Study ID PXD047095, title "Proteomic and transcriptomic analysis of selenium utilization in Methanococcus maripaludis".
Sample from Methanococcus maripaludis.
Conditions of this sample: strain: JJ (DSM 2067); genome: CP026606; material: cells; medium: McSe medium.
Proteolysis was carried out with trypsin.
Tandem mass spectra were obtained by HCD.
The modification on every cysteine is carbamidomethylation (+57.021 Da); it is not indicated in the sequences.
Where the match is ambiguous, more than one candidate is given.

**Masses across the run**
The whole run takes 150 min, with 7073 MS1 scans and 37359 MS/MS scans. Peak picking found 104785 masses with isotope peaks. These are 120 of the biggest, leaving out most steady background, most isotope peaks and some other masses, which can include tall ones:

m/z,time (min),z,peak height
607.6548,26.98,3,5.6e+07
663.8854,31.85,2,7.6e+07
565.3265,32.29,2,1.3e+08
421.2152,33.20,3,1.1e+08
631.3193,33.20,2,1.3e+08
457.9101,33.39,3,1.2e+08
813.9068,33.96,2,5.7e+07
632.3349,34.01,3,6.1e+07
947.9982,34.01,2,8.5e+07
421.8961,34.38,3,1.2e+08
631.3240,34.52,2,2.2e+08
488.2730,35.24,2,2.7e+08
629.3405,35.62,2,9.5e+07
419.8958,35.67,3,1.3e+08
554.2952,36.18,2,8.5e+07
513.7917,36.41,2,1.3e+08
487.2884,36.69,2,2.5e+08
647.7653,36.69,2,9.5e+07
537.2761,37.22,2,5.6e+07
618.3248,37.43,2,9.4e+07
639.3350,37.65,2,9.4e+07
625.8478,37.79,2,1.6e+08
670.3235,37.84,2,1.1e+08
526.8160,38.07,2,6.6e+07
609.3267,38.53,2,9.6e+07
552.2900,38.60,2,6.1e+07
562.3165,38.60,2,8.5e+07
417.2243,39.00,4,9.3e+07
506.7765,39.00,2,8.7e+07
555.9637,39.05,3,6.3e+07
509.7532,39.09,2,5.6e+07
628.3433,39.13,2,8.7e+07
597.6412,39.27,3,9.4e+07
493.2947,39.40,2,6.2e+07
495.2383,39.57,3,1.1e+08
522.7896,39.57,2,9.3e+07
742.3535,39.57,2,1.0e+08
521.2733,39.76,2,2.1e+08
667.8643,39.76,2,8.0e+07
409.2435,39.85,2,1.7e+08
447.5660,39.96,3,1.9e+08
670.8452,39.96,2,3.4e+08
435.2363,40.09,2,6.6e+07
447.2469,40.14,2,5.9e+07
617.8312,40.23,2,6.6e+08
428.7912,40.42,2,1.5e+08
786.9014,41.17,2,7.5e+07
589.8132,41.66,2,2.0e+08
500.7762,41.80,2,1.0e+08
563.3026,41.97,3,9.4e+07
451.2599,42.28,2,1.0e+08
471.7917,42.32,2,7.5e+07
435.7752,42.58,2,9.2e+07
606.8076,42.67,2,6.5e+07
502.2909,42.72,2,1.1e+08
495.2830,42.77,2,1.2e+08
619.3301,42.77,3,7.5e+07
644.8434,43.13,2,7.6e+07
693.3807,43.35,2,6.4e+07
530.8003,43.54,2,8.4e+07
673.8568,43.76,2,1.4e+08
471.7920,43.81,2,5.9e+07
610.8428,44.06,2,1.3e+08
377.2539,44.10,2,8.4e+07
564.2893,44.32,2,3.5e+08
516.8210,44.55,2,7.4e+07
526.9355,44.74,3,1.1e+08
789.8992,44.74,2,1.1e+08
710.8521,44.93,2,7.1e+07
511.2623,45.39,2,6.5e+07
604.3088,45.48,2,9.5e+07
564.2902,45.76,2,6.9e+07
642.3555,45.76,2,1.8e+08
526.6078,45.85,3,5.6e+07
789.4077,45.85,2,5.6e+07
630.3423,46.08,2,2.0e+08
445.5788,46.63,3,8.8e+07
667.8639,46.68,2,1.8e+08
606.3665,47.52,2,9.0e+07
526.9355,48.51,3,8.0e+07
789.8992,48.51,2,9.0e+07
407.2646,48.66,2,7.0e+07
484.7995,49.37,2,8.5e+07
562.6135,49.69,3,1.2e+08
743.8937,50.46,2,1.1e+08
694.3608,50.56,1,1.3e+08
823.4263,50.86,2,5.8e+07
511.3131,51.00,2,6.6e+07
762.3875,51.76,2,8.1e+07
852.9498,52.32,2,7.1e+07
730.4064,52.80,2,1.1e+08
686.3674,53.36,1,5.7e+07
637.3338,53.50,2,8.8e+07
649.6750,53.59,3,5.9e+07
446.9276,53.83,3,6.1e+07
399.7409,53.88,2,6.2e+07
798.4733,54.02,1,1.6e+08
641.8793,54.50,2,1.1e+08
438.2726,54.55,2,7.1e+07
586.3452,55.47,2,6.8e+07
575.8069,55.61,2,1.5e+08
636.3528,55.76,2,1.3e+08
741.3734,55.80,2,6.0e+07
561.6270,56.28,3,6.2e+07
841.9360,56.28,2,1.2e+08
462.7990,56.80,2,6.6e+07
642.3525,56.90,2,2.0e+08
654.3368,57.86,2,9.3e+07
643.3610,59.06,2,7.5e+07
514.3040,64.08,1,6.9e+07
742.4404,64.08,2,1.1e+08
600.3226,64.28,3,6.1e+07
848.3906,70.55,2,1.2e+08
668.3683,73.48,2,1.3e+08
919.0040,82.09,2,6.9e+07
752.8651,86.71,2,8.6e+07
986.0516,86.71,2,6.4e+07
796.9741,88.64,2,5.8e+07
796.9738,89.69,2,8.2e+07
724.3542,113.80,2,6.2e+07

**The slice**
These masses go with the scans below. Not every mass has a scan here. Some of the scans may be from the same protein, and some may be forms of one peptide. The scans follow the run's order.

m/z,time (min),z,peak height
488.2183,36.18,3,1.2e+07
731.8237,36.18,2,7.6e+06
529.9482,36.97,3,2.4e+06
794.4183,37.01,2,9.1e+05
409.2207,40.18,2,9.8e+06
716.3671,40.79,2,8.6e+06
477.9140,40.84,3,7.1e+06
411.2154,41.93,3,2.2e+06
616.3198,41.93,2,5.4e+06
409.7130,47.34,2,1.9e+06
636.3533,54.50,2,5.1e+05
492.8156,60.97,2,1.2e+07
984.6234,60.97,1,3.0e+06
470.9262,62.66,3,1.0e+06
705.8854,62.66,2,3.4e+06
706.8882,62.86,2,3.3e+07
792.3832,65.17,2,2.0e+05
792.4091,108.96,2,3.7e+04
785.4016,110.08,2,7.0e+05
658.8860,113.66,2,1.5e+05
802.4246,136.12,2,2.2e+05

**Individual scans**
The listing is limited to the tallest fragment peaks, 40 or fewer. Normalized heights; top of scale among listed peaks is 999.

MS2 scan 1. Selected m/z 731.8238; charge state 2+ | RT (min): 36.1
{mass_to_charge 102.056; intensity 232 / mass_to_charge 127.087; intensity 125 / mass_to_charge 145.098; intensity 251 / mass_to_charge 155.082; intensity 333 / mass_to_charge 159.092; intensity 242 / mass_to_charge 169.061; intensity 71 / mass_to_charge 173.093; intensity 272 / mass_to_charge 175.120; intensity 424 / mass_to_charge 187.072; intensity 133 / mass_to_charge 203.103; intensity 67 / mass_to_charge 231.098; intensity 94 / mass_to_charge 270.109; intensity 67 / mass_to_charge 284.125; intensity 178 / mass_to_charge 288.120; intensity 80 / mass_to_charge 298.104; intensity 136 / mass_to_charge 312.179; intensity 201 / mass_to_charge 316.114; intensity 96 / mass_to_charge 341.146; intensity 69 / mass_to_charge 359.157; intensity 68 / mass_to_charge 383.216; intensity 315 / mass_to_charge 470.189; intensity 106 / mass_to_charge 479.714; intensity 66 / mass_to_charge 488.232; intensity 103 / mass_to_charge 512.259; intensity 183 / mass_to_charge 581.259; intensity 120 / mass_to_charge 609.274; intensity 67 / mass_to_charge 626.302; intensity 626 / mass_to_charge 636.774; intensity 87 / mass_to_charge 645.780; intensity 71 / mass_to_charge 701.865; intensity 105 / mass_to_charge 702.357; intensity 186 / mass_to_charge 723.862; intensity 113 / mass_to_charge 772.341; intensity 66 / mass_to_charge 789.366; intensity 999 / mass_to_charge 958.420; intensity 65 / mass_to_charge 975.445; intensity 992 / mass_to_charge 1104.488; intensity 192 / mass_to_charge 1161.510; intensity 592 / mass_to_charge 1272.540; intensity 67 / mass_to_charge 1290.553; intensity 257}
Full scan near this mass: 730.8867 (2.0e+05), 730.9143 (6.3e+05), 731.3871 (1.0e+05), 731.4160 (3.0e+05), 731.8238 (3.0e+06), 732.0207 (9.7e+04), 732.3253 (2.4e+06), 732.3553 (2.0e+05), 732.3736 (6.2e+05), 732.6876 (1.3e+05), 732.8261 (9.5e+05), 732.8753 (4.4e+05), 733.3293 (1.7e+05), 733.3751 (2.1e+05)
Annotation:
175.120,y1
312.179,y2
383.216,y3
512.259,y4
626.302,y5
789.366,y6
975.445,y7
488.232,y7++
1104.488,y8
1161.510,y9
581.259,y9++
1290.553,y10
645.780,y10++
173.093,b2
359.157,b4
609.274,y5-NH3
772.341,y6-NH3
958.420,y7-NH3
479.714,y7-NH3++
1272.540,y10-H2O
636.774,y10-H2O++
155.082,b2-H2O
284.125,b3-H2O
341.146,b4-H2O
470.189,b5-H2O
145.098,a2
169.061,int. EG-H2O
187.072,int. EG
203.103,int. TE-CO
231.098,int. TE
270.109,int. TEG-H2O
288.120,int. TEG
298.104,int. EGE-H2O
316.114,int. EGE
102.056,imm(E)
159.092,imm(W)
First choice: ATEGEWYNEAHR (very strong, 99%)
From: Energy-converting hydrogenase A subunit O (HNP86_000264, A0A7J9NT42)

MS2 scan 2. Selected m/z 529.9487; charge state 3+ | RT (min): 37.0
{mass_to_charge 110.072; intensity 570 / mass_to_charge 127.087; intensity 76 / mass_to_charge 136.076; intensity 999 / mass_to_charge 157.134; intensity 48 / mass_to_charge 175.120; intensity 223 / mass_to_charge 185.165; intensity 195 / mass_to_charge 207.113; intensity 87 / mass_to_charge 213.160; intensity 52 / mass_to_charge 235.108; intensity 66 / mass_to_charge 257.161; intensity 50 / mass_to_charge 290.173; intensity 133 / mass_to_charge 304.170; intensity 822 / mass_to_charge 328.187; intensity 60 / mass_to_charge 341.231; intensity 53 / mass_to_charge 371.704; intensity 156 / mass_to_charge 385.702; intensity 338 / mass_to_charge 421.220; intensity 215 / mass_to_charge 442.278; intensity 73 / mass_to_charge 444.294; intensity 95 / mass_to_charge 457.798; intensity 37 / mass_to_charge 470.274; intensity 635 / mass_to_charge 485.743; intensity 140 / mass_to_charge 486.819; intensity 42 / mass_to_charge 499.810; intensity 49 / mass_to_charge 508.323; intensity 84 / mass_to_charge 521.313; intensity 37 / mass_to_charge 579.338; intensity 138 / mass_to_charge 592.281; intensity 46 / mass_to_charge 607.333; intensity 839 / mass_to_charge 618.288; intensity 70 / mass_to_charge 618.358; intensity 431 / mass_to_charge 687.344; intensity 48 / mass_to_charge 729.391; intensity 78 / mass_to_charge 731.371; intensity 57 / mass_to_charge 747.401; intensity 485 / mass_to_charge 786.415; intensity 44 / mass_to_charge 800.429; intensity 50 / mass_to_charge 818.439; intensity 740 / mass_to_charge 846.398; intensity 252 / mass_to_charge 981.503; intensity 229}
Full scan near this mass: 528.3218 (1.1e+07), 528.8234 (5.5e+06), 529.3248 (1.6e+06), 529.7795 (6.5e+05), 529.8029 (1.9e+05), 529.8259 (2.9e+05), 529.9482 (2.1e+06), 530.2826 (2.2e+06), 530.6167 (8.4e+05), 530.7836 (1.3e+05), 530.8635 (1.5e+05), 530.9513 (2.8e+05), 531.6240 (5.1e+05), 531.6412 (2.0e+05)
Annotation:
175.120,y1
444.294,y4
618.358,y6
747.401,y7
818.439,y8
981.503,y9
341.231,b3
470.274,b4
607.333,b5
304.170,b5++
385.702,b6++
421.220,b7++
485.743,b8++
257.161,y2-NH3
729.391,y7-H2O
800.429,y8-H2O
592.281,b11-H2O++
442.278,a4
579.338,a5
185.165,int. IV-CO
207.113,int. YA-CO
213.160,int. IV
235.108,int. YA
110.072,imm(H)
136.076,imm(Y)
First choice: RALEHYAESSGIVR (very strong, 99%)
From: Energy-converting hydrogenase A subunit O (HNP86_000264, A0A7J9NT42)

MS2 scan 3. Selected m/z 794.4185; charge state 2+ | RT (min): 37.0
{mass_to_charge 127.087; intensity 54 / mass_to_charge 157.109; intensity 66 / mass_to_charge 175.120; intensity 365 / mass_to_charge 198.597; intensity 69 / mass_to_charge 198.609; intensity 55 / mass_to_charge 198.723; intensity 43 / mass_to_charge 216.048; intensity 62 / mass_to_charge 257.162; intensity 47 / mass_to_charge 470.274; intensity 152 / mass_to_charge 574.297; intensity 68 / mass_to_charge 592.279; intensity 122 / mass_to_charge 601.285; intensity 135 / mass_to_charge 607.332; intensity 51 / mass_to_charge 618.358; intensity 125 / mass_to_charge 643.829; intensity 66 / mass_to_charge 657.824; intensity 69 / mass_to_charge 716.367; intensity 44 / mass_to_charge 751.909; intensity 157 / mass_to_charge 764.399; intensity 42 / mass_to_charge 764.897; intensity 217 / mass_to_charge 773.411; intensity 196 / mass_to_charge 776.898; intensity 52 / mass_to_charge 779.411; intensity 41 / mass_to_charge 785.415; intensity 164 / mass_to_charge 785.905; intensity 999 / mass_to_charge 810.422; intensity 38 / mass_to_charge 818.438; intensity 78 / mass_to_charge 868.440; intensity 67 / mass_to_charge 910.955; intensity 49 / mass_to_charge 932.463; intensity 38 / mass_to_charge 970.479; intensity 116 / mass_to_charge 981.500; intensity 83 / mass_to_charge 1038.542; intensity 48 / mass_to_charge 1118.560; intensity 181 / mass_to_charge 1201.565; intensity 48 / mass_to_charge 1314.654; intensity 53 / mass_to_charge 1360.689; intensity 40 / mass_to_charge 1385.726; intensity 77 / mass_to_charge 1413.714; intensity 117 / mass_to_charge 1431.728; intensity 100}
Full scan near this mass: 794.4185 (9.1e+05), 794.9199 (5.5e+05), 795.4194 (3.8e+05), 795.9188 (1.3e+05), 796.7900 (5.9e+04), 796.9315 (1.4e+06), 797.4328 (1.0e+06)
The same neutral mass as scan 2, in a different charge state and at about the same time. The peaks in common include scan 2's b4, b5, y1, y6, y8 and y9.
Annotation:
175.120,y1
618.358,y6
818.438,y8
981.500,y9
1118.560,y10
1360.689,y12
1431.728,y13
716.367,y13++
470.274,b4
607.332,b5
970.479,b8
1201.565,b11
601.285,b11++
1314.654,b12
657.824,b12++
1413.714,b13
157.109,y1-H2O
257.162,y2-NH3
592.279,b11-H2O++
1385.726,a13
785.415,precursor-H2O++
785.905,precursor-NH3++
First choice: RALEHYAESSGIVR (very strong, 99%)
From: Energy-converting hydrogenase A subunit O (HNP86_000264, A0A7J9NT42)

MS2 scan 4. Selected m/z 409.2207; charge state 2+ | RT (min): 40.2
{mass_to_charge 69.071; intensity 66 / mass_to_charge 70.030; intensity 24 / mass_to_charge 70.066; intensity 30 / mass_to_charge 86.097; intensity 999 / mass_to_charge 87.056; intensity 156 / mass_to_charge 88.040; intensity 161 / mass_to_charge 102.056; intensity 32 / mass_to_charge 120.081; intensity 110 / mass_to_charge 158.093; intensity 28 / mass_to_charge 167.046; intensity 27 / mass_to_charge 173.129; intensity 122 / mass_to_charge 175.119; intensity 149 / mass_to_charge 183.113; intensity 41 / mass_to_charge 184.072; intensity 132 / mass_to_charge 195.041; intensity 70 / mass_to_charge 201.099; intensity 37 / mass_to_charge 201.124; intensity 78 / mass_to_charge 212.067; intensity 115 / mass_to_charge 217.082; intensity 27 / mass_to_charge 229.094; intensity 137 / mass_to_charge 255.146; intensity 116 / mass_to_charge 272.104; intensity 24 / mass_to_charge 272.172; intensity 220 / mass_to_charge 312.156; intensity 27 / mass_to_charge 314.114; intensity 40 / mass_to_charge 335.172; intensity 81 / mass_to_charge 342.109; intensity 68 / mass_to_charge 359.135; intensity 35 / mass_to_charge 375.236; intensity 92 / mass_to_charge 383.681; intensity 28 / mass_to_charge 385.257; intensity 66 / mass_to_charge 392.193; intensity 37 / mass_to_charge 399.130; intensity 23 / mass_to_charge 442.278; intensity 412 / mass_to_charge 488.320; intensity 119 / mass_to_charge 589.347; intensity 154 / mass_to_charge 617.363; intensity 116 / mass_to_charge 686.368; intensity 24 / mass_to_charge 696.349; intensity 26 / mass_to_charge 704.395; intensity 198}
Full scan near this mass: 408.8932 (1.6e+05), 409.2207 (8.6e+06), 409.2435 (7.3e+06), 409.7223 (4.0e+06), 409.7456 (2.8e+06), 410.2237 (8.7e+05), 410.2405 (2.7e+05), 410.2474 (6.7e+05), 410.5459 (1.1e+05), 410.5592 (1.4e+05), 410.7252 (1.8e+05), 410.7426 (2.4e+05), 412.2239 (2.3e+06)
Annotation:
175.119,y1
272.172,y2
385.257,y3
442.278,y4
589.347,y5
229.094,b2
158.093,y1-NH3
255.146,y2-NH3
686.368,y6-NH3
212.067,b2-NH3
359.135,b3-NH3
87.056,a1
201.099,a2
70.066,imm(P)
86.097,imm(L/I)
120.081,imm(F)
First choice: NNFGLPR (very strong, 99%)
From: 5,10-methenyltetrahydromethanopterin hydrogenase cofactor biosynthesis protein HmdC (HNP85_001560, A0A8T4H5Z3)
Further peaks fit a co-eluting peptide: ISEISLR, charge 2, m/z 409.24; its peaks: b2 201.124, y3 375.236, y4 488.320, y5 617.363, y6 704.395

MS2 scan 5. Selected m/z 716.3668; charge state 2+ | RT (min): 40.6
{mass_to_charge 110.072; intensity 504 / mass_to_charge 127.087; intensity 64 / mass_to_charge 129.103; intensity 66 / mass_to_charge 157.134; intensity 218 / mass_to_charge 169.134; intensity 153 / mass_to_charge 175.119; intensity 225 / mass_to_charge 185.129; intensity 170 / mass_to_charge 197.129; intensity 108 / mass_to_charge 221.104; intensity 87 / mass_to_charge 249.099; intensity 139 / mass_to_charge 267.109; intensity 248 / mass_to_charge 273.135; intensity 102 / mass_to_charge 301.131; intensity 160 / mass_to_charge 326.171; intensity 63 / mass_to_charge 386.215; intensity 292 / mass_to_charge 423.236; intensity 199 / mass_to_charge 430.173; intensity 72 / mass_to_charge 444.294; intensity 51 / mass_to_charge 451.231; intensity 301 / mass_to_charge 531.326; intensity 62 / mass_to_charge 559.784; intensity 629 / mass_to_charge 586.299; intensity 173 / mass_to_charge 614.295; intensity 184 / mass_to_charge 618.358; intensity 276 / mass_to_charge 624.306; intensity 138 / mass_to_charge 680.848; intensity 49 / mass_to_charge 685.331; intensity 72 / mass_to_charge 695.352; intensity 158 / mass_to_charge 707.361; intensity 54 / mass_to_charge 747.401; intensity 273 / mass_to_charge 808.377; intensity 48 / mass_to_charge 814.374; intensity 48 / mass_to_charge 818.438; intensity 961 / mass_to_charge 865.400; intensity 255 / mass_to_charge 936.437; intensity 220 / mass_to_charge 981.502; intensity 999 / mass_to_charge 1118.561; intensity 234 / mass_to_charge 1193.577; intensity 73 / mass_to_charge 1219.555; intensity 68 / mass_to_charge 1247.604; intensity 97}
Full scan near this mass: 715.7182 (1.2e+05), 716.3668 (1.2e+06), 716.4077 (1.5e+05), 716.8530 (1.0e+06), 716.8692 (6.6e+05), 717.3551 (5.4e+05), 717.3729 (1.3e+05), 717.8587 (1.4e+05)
Relative to scan 3, the neutral mass is about 156.10 Da lighter. The peaks in common include that scan's y1, y6, y8, y9 and y10. Shifted by that mass: that scan's b5 to 451.231 (b4 here), b8 to 814.374 (b7 here).
Annotation:
175.119,y1
444.294,y4
531.326,y5
618.358,y6
747.401,y7
818.438,y8
981.502,y9
1118.561,y10
559.784,y10++
1247.604,y11
624.306,y11++
680.848,y12++
185.129,b2
451.231,b4
614.295,b5
685.331,b6
814.374,b7
157.134,a2
423.236,a4
586.299,a5
707.361,precursor-H2O++
249.099,int. EH-H2O
267.109,int. EH
273.135,int. HY-CO
301.131,int. HY
430.173,int. EHY
110.072,imm(H)
First choice: ALEHYAESSGIVR (very strong, 99%)
From: Energy-converting hydrogenase A subunit O (HNP86_000264, A0A7J9NT42)

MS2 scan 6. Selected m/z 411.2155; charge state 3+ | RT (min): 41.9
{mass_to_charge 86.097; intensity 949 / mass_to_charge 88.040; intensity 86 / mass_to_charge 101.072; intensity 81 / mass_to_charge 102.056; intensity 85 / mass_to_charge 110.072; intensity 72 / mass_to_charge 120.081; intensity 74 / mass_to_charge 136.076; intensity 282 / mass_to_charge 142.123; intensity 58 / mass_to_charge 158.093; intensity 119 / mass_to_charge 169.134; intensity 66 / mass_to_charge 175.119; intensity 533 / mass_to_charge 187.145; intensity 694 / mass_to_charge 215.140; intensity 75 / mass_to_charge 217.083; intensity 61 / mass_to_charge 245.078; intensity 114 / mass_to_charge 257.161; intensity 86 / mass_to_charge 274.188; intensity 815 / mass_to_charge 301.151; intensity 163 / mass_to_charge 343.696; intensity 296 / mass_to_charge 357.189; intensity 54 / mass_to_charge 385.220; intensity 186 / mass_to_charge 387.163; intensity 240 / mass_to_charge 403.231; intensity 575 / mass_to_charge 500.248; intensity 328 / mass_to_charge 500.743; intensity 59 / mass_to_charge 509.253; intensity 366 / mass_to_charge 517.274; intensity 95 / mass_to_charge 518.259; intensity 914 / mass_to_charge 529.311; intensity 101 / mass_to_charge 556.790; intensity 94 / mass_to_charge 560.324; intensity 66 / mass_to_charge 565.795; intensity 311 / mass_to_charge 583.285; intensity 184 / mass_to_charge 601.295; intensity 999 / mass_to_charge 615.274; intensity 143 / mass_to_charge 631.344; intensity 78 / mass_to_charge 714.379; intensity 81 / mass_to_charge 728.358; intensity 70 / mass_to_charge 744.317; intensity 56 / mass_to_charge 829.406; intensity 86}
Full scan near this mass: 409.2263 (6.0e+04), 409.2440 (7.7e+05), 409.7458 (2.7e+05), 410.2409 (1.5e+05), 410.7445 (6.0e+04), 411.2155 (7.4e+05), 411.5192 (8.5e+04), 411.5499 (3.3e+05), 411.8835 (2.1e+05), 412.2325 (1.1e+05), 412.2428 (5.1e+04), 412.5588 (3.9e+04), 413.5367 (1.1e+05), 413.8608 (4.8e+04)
Annotation:
175.119,y1
274.188,y2
403.231,y3
518.259,y4
631.344,y5
509.253,y8++
565.795,y9++
215.140,b2
601.295,b5
301.151,b5++
714.379,b6
829.406,b7
158.093,y1-NH3
257.161,y2-NH3
385.220,y3-H2O
500.248,y4-H2O
728.358,y6-H2O
500.743,y8-NH3++
556.790,y9-H2O++
583.285,b5-H2O
187.145,a2
217.083,int. DE-CO
245.078,int. DE
387.163,int. RDD
86.097,imm(L/I)
88.040,imm(D)
102.056,imm(E)
First choice: TIRDDLDEVR (very strong, 99%)
From: Uncharacterized protein (MMJJ_15770, A0A2L1CC46)

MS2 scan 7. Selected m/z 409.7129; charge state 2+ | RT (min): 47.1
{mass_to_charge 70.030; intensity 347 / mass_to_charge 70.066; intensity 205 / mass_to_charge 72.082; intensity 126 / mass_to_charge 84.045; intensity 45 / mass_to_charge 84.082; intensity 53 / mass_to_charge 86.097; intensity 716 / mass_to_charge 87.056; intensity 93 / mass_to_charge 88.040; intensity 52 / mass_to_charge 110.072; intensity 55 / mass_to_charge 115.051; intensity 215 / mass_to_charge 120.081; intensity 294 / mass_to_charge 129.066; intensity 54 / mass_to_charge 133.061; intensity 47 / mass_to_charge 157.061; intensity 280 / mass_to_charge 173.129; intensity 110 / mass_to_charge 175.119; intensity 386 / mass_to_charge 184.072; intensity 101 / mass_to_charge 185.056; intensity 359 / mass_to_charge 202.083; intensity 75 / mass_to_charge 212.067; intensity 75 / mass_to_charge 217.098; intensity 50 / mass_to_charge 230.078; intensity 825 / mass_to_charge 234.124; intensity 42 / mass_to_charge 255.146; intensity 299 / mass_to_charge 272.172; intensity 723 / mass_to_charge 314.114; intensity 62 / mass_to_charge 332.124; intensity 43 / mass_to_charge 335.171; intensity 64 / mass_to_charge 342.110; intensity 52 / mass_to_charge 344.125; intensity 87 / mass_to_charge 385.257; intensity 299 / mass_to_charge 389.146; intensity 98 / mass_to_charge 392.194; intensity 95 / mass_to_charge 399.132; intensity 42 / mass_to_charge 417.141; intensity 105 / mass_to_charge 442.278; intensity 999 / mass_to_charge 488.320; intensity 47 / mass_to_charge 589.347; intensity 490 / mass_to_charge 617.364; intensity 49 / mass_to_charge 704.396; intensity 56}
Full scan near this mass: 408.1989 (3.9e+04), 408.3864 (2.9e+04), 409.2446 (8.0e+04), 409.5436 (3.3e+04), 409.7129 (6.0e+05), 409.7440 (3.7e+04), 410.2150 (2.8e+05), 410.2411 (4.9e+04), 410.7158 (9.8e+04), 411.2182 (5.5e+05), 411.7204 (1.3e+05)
Compared with scan 4, this peptide measures about 0.98 Da heavier. Shared peaks include scan 4's y1, y2, y3, y4 and y5. Shifted by that mass: scan 4's b2 to 230.078.
Annotation:
175.119,y1
272.172,y2
385.257,y3
442.278,y4
589.347,y5
230.078,b2
255.146,y2-NH3
212.067,b2-H2O
417.141,b4-NH3
87.056,a1
202.083,a2
70.066,imm(P)
86.097,imm(L/I)
120.081,imm(F)
First choice: NN(+0.98)FGLPR (moderate, 70%); else N(+0.98)NFGLPR (very weak, 30%)
Same sequence; the site is what is uncertain.
From: 5,10-methenyltetrahydromethanopterin hydrogenase cofactor biosynthesis protein HmdC (HNP85_001560, A0A8T4H5Z3)

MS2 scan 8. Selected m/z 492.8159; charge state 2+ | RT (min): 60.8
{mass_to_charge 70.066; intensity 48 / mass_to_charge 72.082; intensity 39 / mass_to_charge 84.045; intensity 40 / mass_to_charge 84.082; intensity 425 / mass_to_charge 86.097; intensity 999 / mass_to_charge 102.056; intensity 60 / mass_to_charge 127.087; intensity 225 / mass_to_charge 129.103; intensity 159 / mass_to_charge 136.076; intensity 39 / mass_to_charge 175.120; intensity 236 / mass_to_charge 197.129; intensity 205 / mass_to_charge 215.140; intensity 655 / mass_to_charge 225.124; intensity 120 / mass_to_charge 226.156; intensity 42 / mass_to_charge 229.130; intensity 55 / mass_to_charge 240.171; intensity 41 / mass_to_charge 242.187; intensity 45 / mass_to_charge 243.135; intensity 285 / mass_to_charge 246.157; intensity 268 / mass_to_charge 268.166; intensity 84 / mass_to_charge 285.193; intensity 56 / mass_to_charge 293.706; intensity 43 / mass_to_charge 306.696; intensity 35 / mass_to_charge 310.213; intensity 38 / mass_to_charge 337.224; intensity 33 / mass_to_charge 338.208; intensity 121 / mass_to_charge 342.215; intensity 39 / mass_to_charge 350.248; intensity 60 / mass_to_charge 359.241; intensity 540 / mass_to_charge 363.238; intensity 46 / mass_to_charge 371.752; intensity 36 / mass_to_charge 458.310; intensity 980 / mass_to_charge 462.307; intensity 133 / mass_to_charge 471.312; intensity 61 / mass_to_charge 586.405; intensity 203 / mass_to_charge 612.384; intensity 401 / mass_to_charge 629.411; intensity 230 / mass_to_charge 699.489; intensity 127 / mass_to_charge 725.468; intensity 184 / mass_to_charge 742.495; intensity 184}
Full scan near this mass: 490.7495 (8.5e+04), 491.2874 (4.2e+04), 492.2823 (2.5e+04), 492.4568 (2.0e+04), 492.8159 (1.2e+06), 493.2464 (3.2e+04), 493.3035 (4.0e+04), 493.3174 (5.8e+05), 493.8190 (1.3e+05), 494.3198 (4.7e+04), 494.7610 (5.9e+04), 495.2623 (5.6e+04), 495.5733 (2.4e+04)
Annotation:
175.120,y1
246.157,y2
359.241,y3
458.310,y4
629.411,y5
742.495,y6
371.752,y6++
243.135,b2
229.130,y2-NH3
342.215,y3-NH3
612.384,y5-NH3
306.696,y5-NH3++
725.468,y6-NH3
363.238,y6-NH3++
225.124,b2-H2O
338.208,b3-H2O
102.056,a1
215.140,a2
285.193,int. LK(+43.01)
72.082,imm(V)
84.045,imm(E-H2O)
86.097,imm(L/I)
First choice: ELLK(+43.01)VLAR (strong, 90%)
From: 5,10-methenyltetrahydromethanopterin hydrogenase cofactor biosynthesis protein HmdC (HNP85_001560, A0A8T4H5Z3)

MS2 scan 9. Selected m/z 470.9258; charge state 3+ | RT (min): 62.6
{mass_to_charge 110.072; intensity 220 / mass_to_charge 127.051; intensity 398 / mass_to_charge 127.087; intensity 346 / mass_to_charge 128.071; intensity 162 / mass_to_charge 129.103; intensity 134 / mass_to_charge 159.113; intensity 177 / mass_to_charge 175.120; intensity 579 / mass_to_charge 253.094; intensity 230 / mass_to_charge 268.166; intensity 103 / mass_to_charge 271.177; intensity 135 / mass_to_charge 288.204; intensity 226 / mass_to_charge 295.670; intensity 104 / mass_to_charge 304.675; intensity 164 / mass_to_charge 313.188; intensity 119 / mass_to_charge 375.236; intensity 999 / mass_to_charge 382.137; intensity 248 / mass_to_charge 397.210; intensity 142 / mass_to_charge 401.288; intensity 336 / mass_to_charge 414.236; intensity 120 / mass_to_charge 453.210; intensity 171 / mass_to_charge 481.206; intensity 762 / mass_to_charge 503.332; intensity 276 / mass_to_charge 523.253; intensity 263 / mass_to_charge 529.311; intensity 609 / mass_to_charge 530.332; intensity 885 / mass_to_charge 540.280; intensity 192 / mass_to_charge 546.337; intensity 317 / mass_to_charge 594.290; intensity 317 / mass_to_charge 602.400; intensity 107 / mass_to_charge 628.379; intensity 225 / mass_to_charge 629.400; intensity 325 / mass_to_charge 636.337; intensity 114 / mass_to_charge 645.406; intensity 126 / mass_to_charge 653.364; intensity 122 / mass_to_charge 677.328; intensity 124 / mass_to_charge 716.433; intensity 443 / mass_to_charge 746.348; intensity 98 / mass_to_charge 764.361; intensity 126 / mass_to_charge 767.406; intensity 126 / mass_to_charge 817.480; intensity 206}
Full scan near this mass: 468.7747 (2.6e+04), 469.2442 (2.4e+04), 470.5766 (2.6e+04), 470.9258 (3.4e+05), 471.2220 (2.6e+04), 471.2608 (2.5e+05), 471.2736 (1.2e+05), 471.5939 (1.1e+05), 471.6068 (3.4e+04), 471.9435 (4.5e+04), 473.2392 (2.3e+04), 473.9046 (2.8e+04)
Annotation:
175.120,y1
288.204,y2
401.288,y3
530.332,y4
629.400,y5
716.433,y6
817.480,y7
253.094,b2
127.051,b2++
382.137,b3
481.206,b4
594.290,b5
271.177,y2-NH3
677.328,b6-H2O
764.361,b7-H2O
453.210,a4
110.072,imm(H)
First choice: HDEVLTSVELIR (very strong, 99%)
From: Energy-converting hydrogenase A subunit O (HNP86_000264, A0A7J9NT42)

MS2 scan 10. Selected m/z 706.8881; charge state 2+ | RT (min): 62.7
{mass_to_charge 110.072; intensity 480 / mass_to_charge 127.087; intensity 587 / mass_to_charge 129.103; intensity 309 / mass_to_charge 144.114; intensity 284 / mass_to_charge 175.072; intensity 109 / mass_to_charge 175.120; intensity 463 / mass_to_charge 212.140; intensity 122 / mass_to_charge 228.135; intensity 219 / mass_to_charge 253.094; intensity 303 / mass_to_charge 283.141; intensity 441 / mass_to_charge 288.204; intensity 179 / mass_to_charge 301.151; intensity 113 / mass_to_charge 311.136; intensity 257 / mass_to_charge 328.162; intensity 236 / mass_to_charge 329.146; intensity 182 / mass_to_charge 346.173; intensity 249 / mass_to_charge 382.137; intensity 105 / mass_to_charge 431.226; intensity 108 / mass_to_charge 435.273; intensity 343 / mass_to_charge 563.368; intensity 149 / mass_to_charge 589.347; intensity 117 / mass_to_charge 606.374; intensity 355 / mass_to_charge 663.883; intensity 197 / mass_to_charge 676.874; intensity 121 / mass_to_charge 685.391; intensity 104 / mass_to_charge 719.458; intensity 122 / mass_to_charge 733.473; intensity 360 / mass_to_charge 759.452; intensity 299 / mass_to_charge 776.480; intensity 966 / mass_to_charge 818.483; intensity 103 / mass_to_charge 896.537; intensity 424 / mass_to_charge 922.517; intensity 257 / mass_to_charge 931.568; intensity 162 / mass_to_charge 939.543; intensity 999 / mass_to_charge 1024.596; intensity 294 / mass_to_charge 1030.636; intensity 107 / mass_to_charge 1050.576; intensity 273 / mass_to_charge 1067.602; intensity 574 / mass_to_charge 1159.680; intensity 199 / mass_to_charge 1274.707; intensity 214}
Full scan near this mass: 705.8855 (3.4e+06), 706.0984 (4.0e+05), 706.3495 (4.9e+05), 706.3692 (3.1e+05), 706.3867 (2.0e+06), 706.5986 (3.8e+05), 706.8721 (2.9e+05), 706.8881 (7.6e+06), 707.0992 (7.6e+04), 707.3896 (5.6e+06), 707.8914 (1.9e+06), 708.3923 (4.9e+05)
Annotation:
175.120,y1
288.204,y2
253.094,b2
382.137,b3
110.072,imm(H)
First choice: HDEVLTSVELIR selected as M+2 (weak, 40%)
From: Energy-converting hydrogenase A subunit O (HNP86_000264, A0A7J9NT42), if the peptide is right

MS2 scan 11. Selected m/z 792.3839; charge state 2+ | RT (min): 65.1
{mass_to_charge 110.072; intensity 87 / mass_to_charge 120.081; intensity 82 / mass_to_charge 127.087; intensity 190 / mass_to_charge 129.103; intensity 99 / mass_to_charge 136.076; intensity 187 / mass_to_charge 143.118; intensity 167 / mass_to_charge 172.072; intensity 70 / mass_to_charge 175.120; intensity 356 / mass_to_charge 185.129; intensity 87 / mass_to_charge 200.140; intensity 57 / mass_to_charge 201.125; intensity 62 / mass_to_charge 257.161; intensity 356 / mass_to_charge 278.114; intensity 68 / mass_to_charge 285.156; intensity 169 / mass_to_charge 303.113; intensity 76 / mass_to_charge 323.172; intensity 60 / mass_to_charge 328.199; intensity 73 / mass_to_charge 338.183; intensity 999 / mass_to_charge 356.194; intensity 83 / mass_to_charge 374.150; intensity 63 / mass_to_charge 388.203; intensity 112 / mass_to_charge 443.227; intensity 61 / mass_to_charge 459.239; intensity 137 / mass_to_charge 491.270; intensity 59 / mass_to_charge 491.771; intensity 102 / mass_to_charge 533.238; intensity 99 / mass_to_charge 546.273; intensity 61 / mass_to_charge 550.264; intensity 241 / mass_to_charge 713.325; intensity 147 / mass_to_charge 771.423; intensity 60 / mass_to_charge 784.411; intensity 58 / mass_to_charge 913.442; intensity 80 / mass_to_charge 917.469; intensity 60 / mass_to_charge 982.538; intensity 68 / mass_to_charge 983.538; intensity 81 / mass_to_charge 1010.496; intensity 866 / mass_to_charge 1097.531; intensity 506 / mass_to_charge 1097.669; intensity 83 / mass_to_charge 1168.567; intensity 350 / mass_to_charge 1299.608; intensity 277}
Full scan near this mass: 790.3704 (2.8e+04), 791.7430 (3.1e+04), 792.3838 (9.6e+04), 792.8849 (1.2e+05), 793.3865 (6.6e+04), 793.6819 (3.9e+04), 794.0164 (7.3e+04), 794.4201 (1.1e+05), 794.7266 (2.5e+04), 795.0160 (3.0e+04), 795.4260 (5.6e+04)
Annotation:
175.120,y1
338.183,y2
550.264,y4
713.325,y5
913.442,y7
1010.496,y8
1097.531,y9
1168.567,y10
1299.608,y11
172.072,b3
285.156,b4
533.238,y4-NH3
257.161,a4
201.125,int. SL
136.076,imm(Y)
First choice: GGGIMASPSLYPDYR (very strong, 99%)
From: Oligosaccharide amylase (HNP85_001002, A0A8T4H6I6)

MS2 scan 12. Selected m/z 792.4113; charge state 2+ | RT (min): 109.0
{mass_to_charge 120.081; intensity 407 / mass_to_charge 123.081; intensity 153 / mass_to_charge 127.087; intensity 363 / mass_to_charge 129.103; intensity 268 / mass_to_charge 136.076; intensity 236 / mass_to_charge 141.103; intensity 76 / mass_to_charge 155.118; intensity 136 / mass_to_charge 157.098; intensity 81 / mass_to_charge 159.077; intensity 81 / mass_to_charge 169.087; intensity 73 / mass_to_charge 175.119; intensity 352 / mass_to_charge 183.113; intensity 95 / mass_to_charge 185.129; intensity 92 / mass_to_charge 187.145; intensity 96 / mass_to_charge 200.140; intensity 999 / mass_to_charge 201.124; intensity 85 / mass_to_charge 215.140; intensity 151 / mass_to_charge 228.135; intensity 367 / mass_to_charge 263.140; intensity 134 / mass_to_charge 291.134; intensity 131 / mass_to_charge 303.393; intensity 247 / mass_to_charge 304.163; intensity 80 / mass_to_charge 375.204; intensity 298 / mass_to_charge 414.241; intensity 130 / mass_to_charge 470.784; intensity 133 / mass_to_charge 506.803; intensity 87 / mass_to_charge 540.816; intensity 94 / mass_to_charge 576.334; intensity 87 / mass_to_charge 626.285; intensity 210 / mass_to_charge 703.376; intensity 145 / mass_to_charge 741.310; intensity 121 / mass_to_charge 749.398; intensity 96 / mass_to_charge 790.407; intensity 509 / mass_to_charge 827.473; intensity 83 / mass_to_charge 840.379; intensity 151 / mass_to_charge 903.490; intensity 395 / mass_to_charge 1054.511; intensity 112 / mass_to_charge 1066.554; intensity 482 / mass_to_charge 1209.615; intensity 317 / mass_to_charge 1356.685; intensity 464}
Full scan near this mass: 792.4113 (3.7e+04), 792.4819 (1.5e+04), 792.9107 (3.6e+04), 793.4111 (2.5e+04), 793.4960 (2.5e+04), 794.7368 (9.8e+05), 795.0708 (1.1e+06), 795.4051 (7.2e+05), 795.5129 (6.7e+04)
Annotation:
175.119,y1
304.163,y2
703.376,y6
790.407,y7
903.490,y8
1066.554,y9
1209.615,y10
1356.685,y11
228.135,b2
375.204,b3
200.140,a2
183.113,int. LS-H2O
185.129,int. LA
201.124,int. LS
263.140,int. FE(+14.02)-CO
291.134,int. FE(+14.02)
120.081,imm(F)
136.076,imm(Y)
First choice: NIFE(+14.02)YLSNLATER (strong, 90%)
From: Acetyltransferase (GNAT) family protein (MMJJ_15640, A0A2L1CDB8)

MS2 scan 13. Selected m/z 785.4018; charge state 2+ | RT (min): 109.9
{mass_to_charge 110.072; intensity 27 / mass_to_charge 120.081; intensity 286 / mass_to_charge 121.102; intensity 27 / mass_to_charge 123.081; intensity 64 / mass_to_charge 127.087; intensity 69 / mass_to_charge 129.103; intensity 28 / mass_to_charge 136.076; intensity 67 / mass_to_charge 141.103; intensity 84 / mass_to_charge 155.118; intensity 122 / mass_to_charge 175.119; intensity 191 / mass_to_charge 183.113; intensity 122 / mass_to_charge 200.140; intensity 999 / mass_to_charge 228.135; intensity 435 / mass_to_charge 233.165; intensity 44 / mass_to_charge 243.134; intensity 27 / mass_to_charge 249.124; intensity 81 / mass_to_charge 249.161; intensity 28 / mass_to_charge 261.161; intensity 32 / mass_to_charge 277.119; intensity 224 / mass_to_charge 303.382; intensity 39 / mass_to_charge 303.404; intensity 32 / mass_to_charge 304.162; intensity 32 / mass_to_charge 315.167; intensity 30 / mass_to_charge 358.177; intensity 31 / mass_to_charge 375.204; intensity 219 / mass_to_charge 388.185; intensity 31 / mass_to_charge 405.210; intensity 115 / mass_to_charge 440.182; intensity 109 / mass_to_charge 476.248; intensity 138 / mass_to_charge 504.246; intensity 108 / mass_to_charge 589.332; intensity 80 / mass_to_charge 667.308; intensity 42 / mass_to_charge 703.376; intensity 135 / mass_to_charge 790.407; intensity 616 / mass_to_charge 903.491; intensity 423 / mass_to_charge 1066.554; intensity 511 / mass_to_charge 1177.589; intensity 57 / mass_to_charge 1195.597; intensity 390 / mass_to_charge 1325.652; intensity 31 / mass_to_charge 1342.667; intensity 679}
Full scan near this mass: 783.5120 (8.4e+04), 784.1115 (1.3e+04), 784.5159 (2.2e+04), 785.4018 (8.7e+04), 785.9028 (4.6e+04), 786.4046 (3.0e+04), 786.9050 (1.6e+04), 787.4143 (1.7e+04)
Relative to scan 12, the neutral mass is about 14.02 Da lighter. The peaks in common include scan 12's b2, b3, y1, y2, y6, y7, y8 and y9. Shifted by that mass: scan 12's y10 to 1195.597, y11 to 1342.667.
Annotation:
175.119,y1
304.162,y2
405.210,y3
476.248,y4
589.332,y5
703.376,y6
790.407,y7
903.491,y8
1066.554,y9
1195.597,y10
1342.667,y11
228.135,b2
375.204,b3
504.246,b4
667.308,b5
388.185,y3-NH3
1177.589,y10-H2O
1325.652,y11-NH3
358.177,b3-NH3
200.140,a2
233.165,int. IF-CO
249.124,int. FE-CO
261.161,int. IF
277.119,int. FE
315.167,int. LSN
440.182,int. FEY
120.081,imm(F)
136.076,imm(Y)
First choice: NIFEYLSNLATER (very strong, 99%)
From: Acetyltransferase (GNAT) family protein (MMJJ_15640, A0A2L1CDB8)

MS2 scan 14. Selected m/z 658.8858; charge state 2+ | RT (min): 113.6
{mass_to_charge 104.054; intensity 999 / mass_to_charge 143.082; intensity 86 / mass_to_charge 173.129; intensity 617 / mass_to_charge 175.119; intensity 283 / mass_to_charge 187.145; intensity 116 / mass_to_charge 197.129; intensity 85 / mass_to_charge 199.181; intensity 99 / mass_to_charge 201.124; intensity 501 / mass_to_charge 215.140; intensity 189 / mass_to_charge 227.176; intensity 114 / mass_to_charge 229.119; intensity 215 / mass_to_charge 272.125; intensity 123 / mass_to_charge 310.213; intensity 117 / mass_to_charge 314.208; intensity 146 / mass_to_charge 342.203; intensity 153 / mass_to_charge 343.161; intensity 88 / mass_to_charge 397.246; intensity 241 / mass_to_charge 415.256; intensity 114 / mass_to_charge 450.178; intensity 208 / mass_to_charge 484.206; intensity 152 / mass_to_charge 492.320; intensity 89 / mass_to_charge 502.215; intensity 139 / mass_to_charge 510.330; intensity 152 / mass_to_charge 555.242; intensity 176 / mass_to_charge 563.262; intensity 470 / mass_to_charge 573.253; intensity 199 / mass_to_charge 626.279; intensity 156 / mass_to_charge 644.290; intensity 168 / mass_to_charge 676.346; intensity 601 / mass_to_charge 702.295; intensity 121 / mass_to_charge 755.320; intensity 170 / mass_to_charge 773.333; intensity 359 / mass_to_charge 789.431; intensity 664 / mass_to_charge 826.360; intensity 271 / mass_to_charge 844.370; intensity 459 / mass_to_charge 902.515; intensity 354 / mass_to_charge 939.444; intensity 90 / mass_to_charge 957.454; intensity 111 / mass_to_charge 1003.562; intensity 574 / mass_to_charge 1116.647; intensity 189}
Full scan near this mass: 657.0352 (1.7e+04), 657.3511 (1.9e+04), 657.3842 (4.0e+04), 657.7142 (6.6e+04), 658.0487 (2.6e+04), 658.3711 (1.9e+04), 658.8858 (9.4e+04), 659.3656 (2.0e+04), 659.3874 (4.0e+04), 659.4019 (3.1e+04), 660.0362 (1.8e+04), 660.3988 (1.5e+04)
Annotation:
175.119,y1
450.178,y3
563.262,y4
676.346,y5
789.431,y6
902.515,y7
1003.562,y8
1116.647,y9
201.124,b2
314.208,b3
415.256,b4
397.246,b4-H2O
510.330,b5-H2O
173.129,a2
187.145,int. LT-CO
197.129,int. LT-H2O
199.181,int. LL-CO
215.140,int. LT
227.176,int. LL
First choice: SLLTLLLLCDR (very strong, 99%)
From: Oligosaccharide amylase (HNP85_001002, A0A8T4H6I6)

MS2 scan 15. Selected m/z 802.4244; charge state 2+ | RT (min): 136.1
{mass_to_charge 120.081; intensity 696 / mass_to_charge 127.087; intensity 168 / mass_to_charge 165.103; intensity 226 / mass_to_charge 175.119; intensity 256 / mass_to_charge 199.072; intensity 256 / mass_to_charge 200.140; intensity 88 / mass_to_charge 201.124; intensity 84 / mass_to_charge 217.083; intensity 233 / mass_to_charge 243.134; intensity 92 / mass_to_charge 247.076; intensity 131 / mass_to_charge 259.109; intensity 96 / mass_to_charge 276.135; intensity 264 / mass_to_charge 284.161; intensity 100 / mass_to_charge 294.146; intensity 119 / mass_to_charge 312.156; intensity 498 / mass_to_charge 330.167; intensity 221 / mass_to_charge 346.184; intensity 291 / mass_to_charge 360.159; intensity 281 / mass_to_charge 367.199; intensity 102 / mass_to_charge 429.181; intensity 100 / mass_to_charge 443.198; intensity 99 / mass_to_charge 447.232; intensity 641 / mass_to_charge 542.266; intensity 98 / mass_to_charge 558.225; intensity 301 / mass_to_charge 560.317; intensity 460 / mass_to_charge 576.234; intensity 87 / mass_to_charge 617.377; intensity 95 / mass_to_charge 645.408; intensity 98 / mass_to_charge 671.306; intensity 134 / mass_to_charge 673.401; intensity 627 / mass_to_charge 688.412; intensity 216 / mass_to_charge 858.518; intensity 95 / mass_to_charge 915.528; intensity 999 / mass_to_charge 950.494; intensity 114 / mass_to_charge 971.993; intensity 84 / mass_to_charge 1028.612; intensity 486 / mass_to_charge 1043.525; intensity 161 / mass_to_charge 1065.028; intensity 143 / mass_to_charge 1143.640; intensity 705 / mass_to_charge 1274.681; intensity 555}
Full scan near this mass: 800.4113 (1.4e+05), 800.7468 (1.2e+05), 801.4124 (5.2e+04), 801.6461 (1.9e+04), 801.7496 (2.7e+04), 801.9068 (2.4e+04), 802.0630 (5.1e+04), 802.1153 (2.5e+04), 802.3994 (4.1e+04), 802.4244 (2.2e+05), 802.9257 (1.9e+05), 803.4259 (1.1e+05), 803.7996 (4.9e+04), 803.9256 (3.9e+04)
Annotation:
175.119,y1
346.184,y3
447.232,y4
560.317,y5
673.401,y6
915.528,y8
1028.612,y9
1143.640,y10
1274.681,y11
217.083,b2
330.167,b3
576.234,b5
199.072,b2-H2O
312.156,b3-H2O
443.198,b4-H2O
558.225,b5-H2O
671.306,b6-H2O
201.124,int. SI
243.134,int. LE
247.076,int. MD
360.159,int. IMD
First choice: ESIMDLLELITGNR (very strong, 99%)
From: Energy-converting hydrogenase A subunit O (HNP86_000264, A0A7J9NT42)

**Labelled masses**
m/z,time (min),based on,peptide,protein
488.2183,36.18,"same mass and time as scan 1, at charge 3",ATEGEWYNEAHR,Energy-converting hydrogenase A subunit O (A0A7J9NT42)
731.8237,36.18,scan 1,ATEGEWYNEAHR,Energy-converting hydrogenase A subunit O (A0A7J9NT42)
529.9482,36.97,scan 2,RALEHYAESSGIVR,Energy-converting hydrogenase A subunit O (A0A7J9NT42)
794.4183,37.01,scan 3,RALEHYAESSGIVR,Energy-converting hydrogenase A subunit O (A0A7J9NT42)
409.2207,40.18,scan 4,NNFGLPR,"5,10-methenyltetrahydromethanopterin hydrogenase cofactor biosynthesis protein HmdC (A0A8T4H5Z3)"
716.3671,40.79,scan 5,ALEHYAESSGIVR,Energy-converting hydrogenase A subunit O (A0A7J9NT42)
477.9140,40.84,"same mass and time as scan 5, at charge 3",ALEHYAESSGIVR,Energy-converting hydrogenase A subunit O (A0A7J9NT42)
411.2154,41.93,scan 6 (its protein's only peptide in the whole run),TIRDDLDEVR,Uncharacterized protein (A0A2L1CC46) (rests on one peptide)
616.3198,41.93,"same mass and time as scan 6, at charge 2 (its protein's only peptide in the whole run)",TIRDDLDEVR,Uncharacterized protein (A0A2L1CC46) (rests on one peptide)
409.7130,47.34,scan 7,NN(+0.98)FGLPR (site uncertain),"5,10-methenyltetrahydromethanopterin hydrogenase cofactor biosynthesis protein HmdC (A0A8T4H5Z3)"
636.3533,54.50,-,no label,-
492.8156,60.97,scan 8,ELLK(+43.01)VLAR,"5,10-methenyltetrahydromethanopterin hydrogenase cofactor biosynthesis protein HmdC (A0A8T4H5Z3)"
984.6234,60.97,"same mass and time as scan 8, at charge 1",ELLK(+43.01)VLAR,"5,10-methenyltetrahydromethanopterin hydrogenase cofactor biosynthesis protein HmdC (A0A8T4H5Z3)"
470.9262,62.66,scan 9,HDEVLTSVELIR,Energy-converting hydrogenase A subunit O (A0A7J9NT42)
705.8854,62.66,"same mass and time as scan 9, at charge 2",HDEVLTSVELIR,Energy-converting hydrogenase A subunit O (A0A7J9NT42)
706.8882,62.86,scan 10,HDEVLTSVELIR selected as M+2 (only a guess),"Energy-converting hydrogenase A subunit O (A0A7J9NT42), if the peptide is right"
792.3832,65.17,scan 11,GGGIMASPSLYPDYR,Oligosaccharide amylase (A0A8T4H6I6)
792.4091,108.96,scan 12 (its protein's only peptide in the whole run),NIFE(+14.02)YLSNLATER,Acetyltransferase (GNAT) family protein (A0A2L1CDB8) (rests on one peptide)
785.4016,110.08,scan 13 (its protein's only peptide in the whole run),NIFEYLSNLATER,Acetyltransferase (GNAT) family protein (A0A2L1CDB8) (rests on one peptide)
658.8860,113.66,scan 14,SLLTLLLLCDR,Oligosaccharide amylase (A0A8T4H6I6)
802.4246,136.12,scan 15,ESIMDLLELITGNR,Energy-converting hydrogenase A subunit O (A0A7J9NT42)

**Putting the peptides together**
- Scans 1, 2, 3, 5, 9 and 15: 5 peptides of Energy-converting hydrogenase A subunit O (HNP86_000264, A0A7J9NT42). These scans cover residues 130-143, 255-280 and 287-298 of its 375 residues. Scan 10 may belong here too.
- Scans 4, 7 and 8: 2 peptides of 5,10-methenyltetrahydromethanopterin hydrogenase cofactor biosynthesis protein HmdC (HNP85_001560, A0A8T4H5Z3). These scans cover residues 334-340 and 360-367 of its 510 residues.
- Scans 11 and 14: 2 peptides of Oligosaccharide amylase (HNP85_001002, A0A8T4H6I6). These scans cover residues 274-299 of its 621 residues.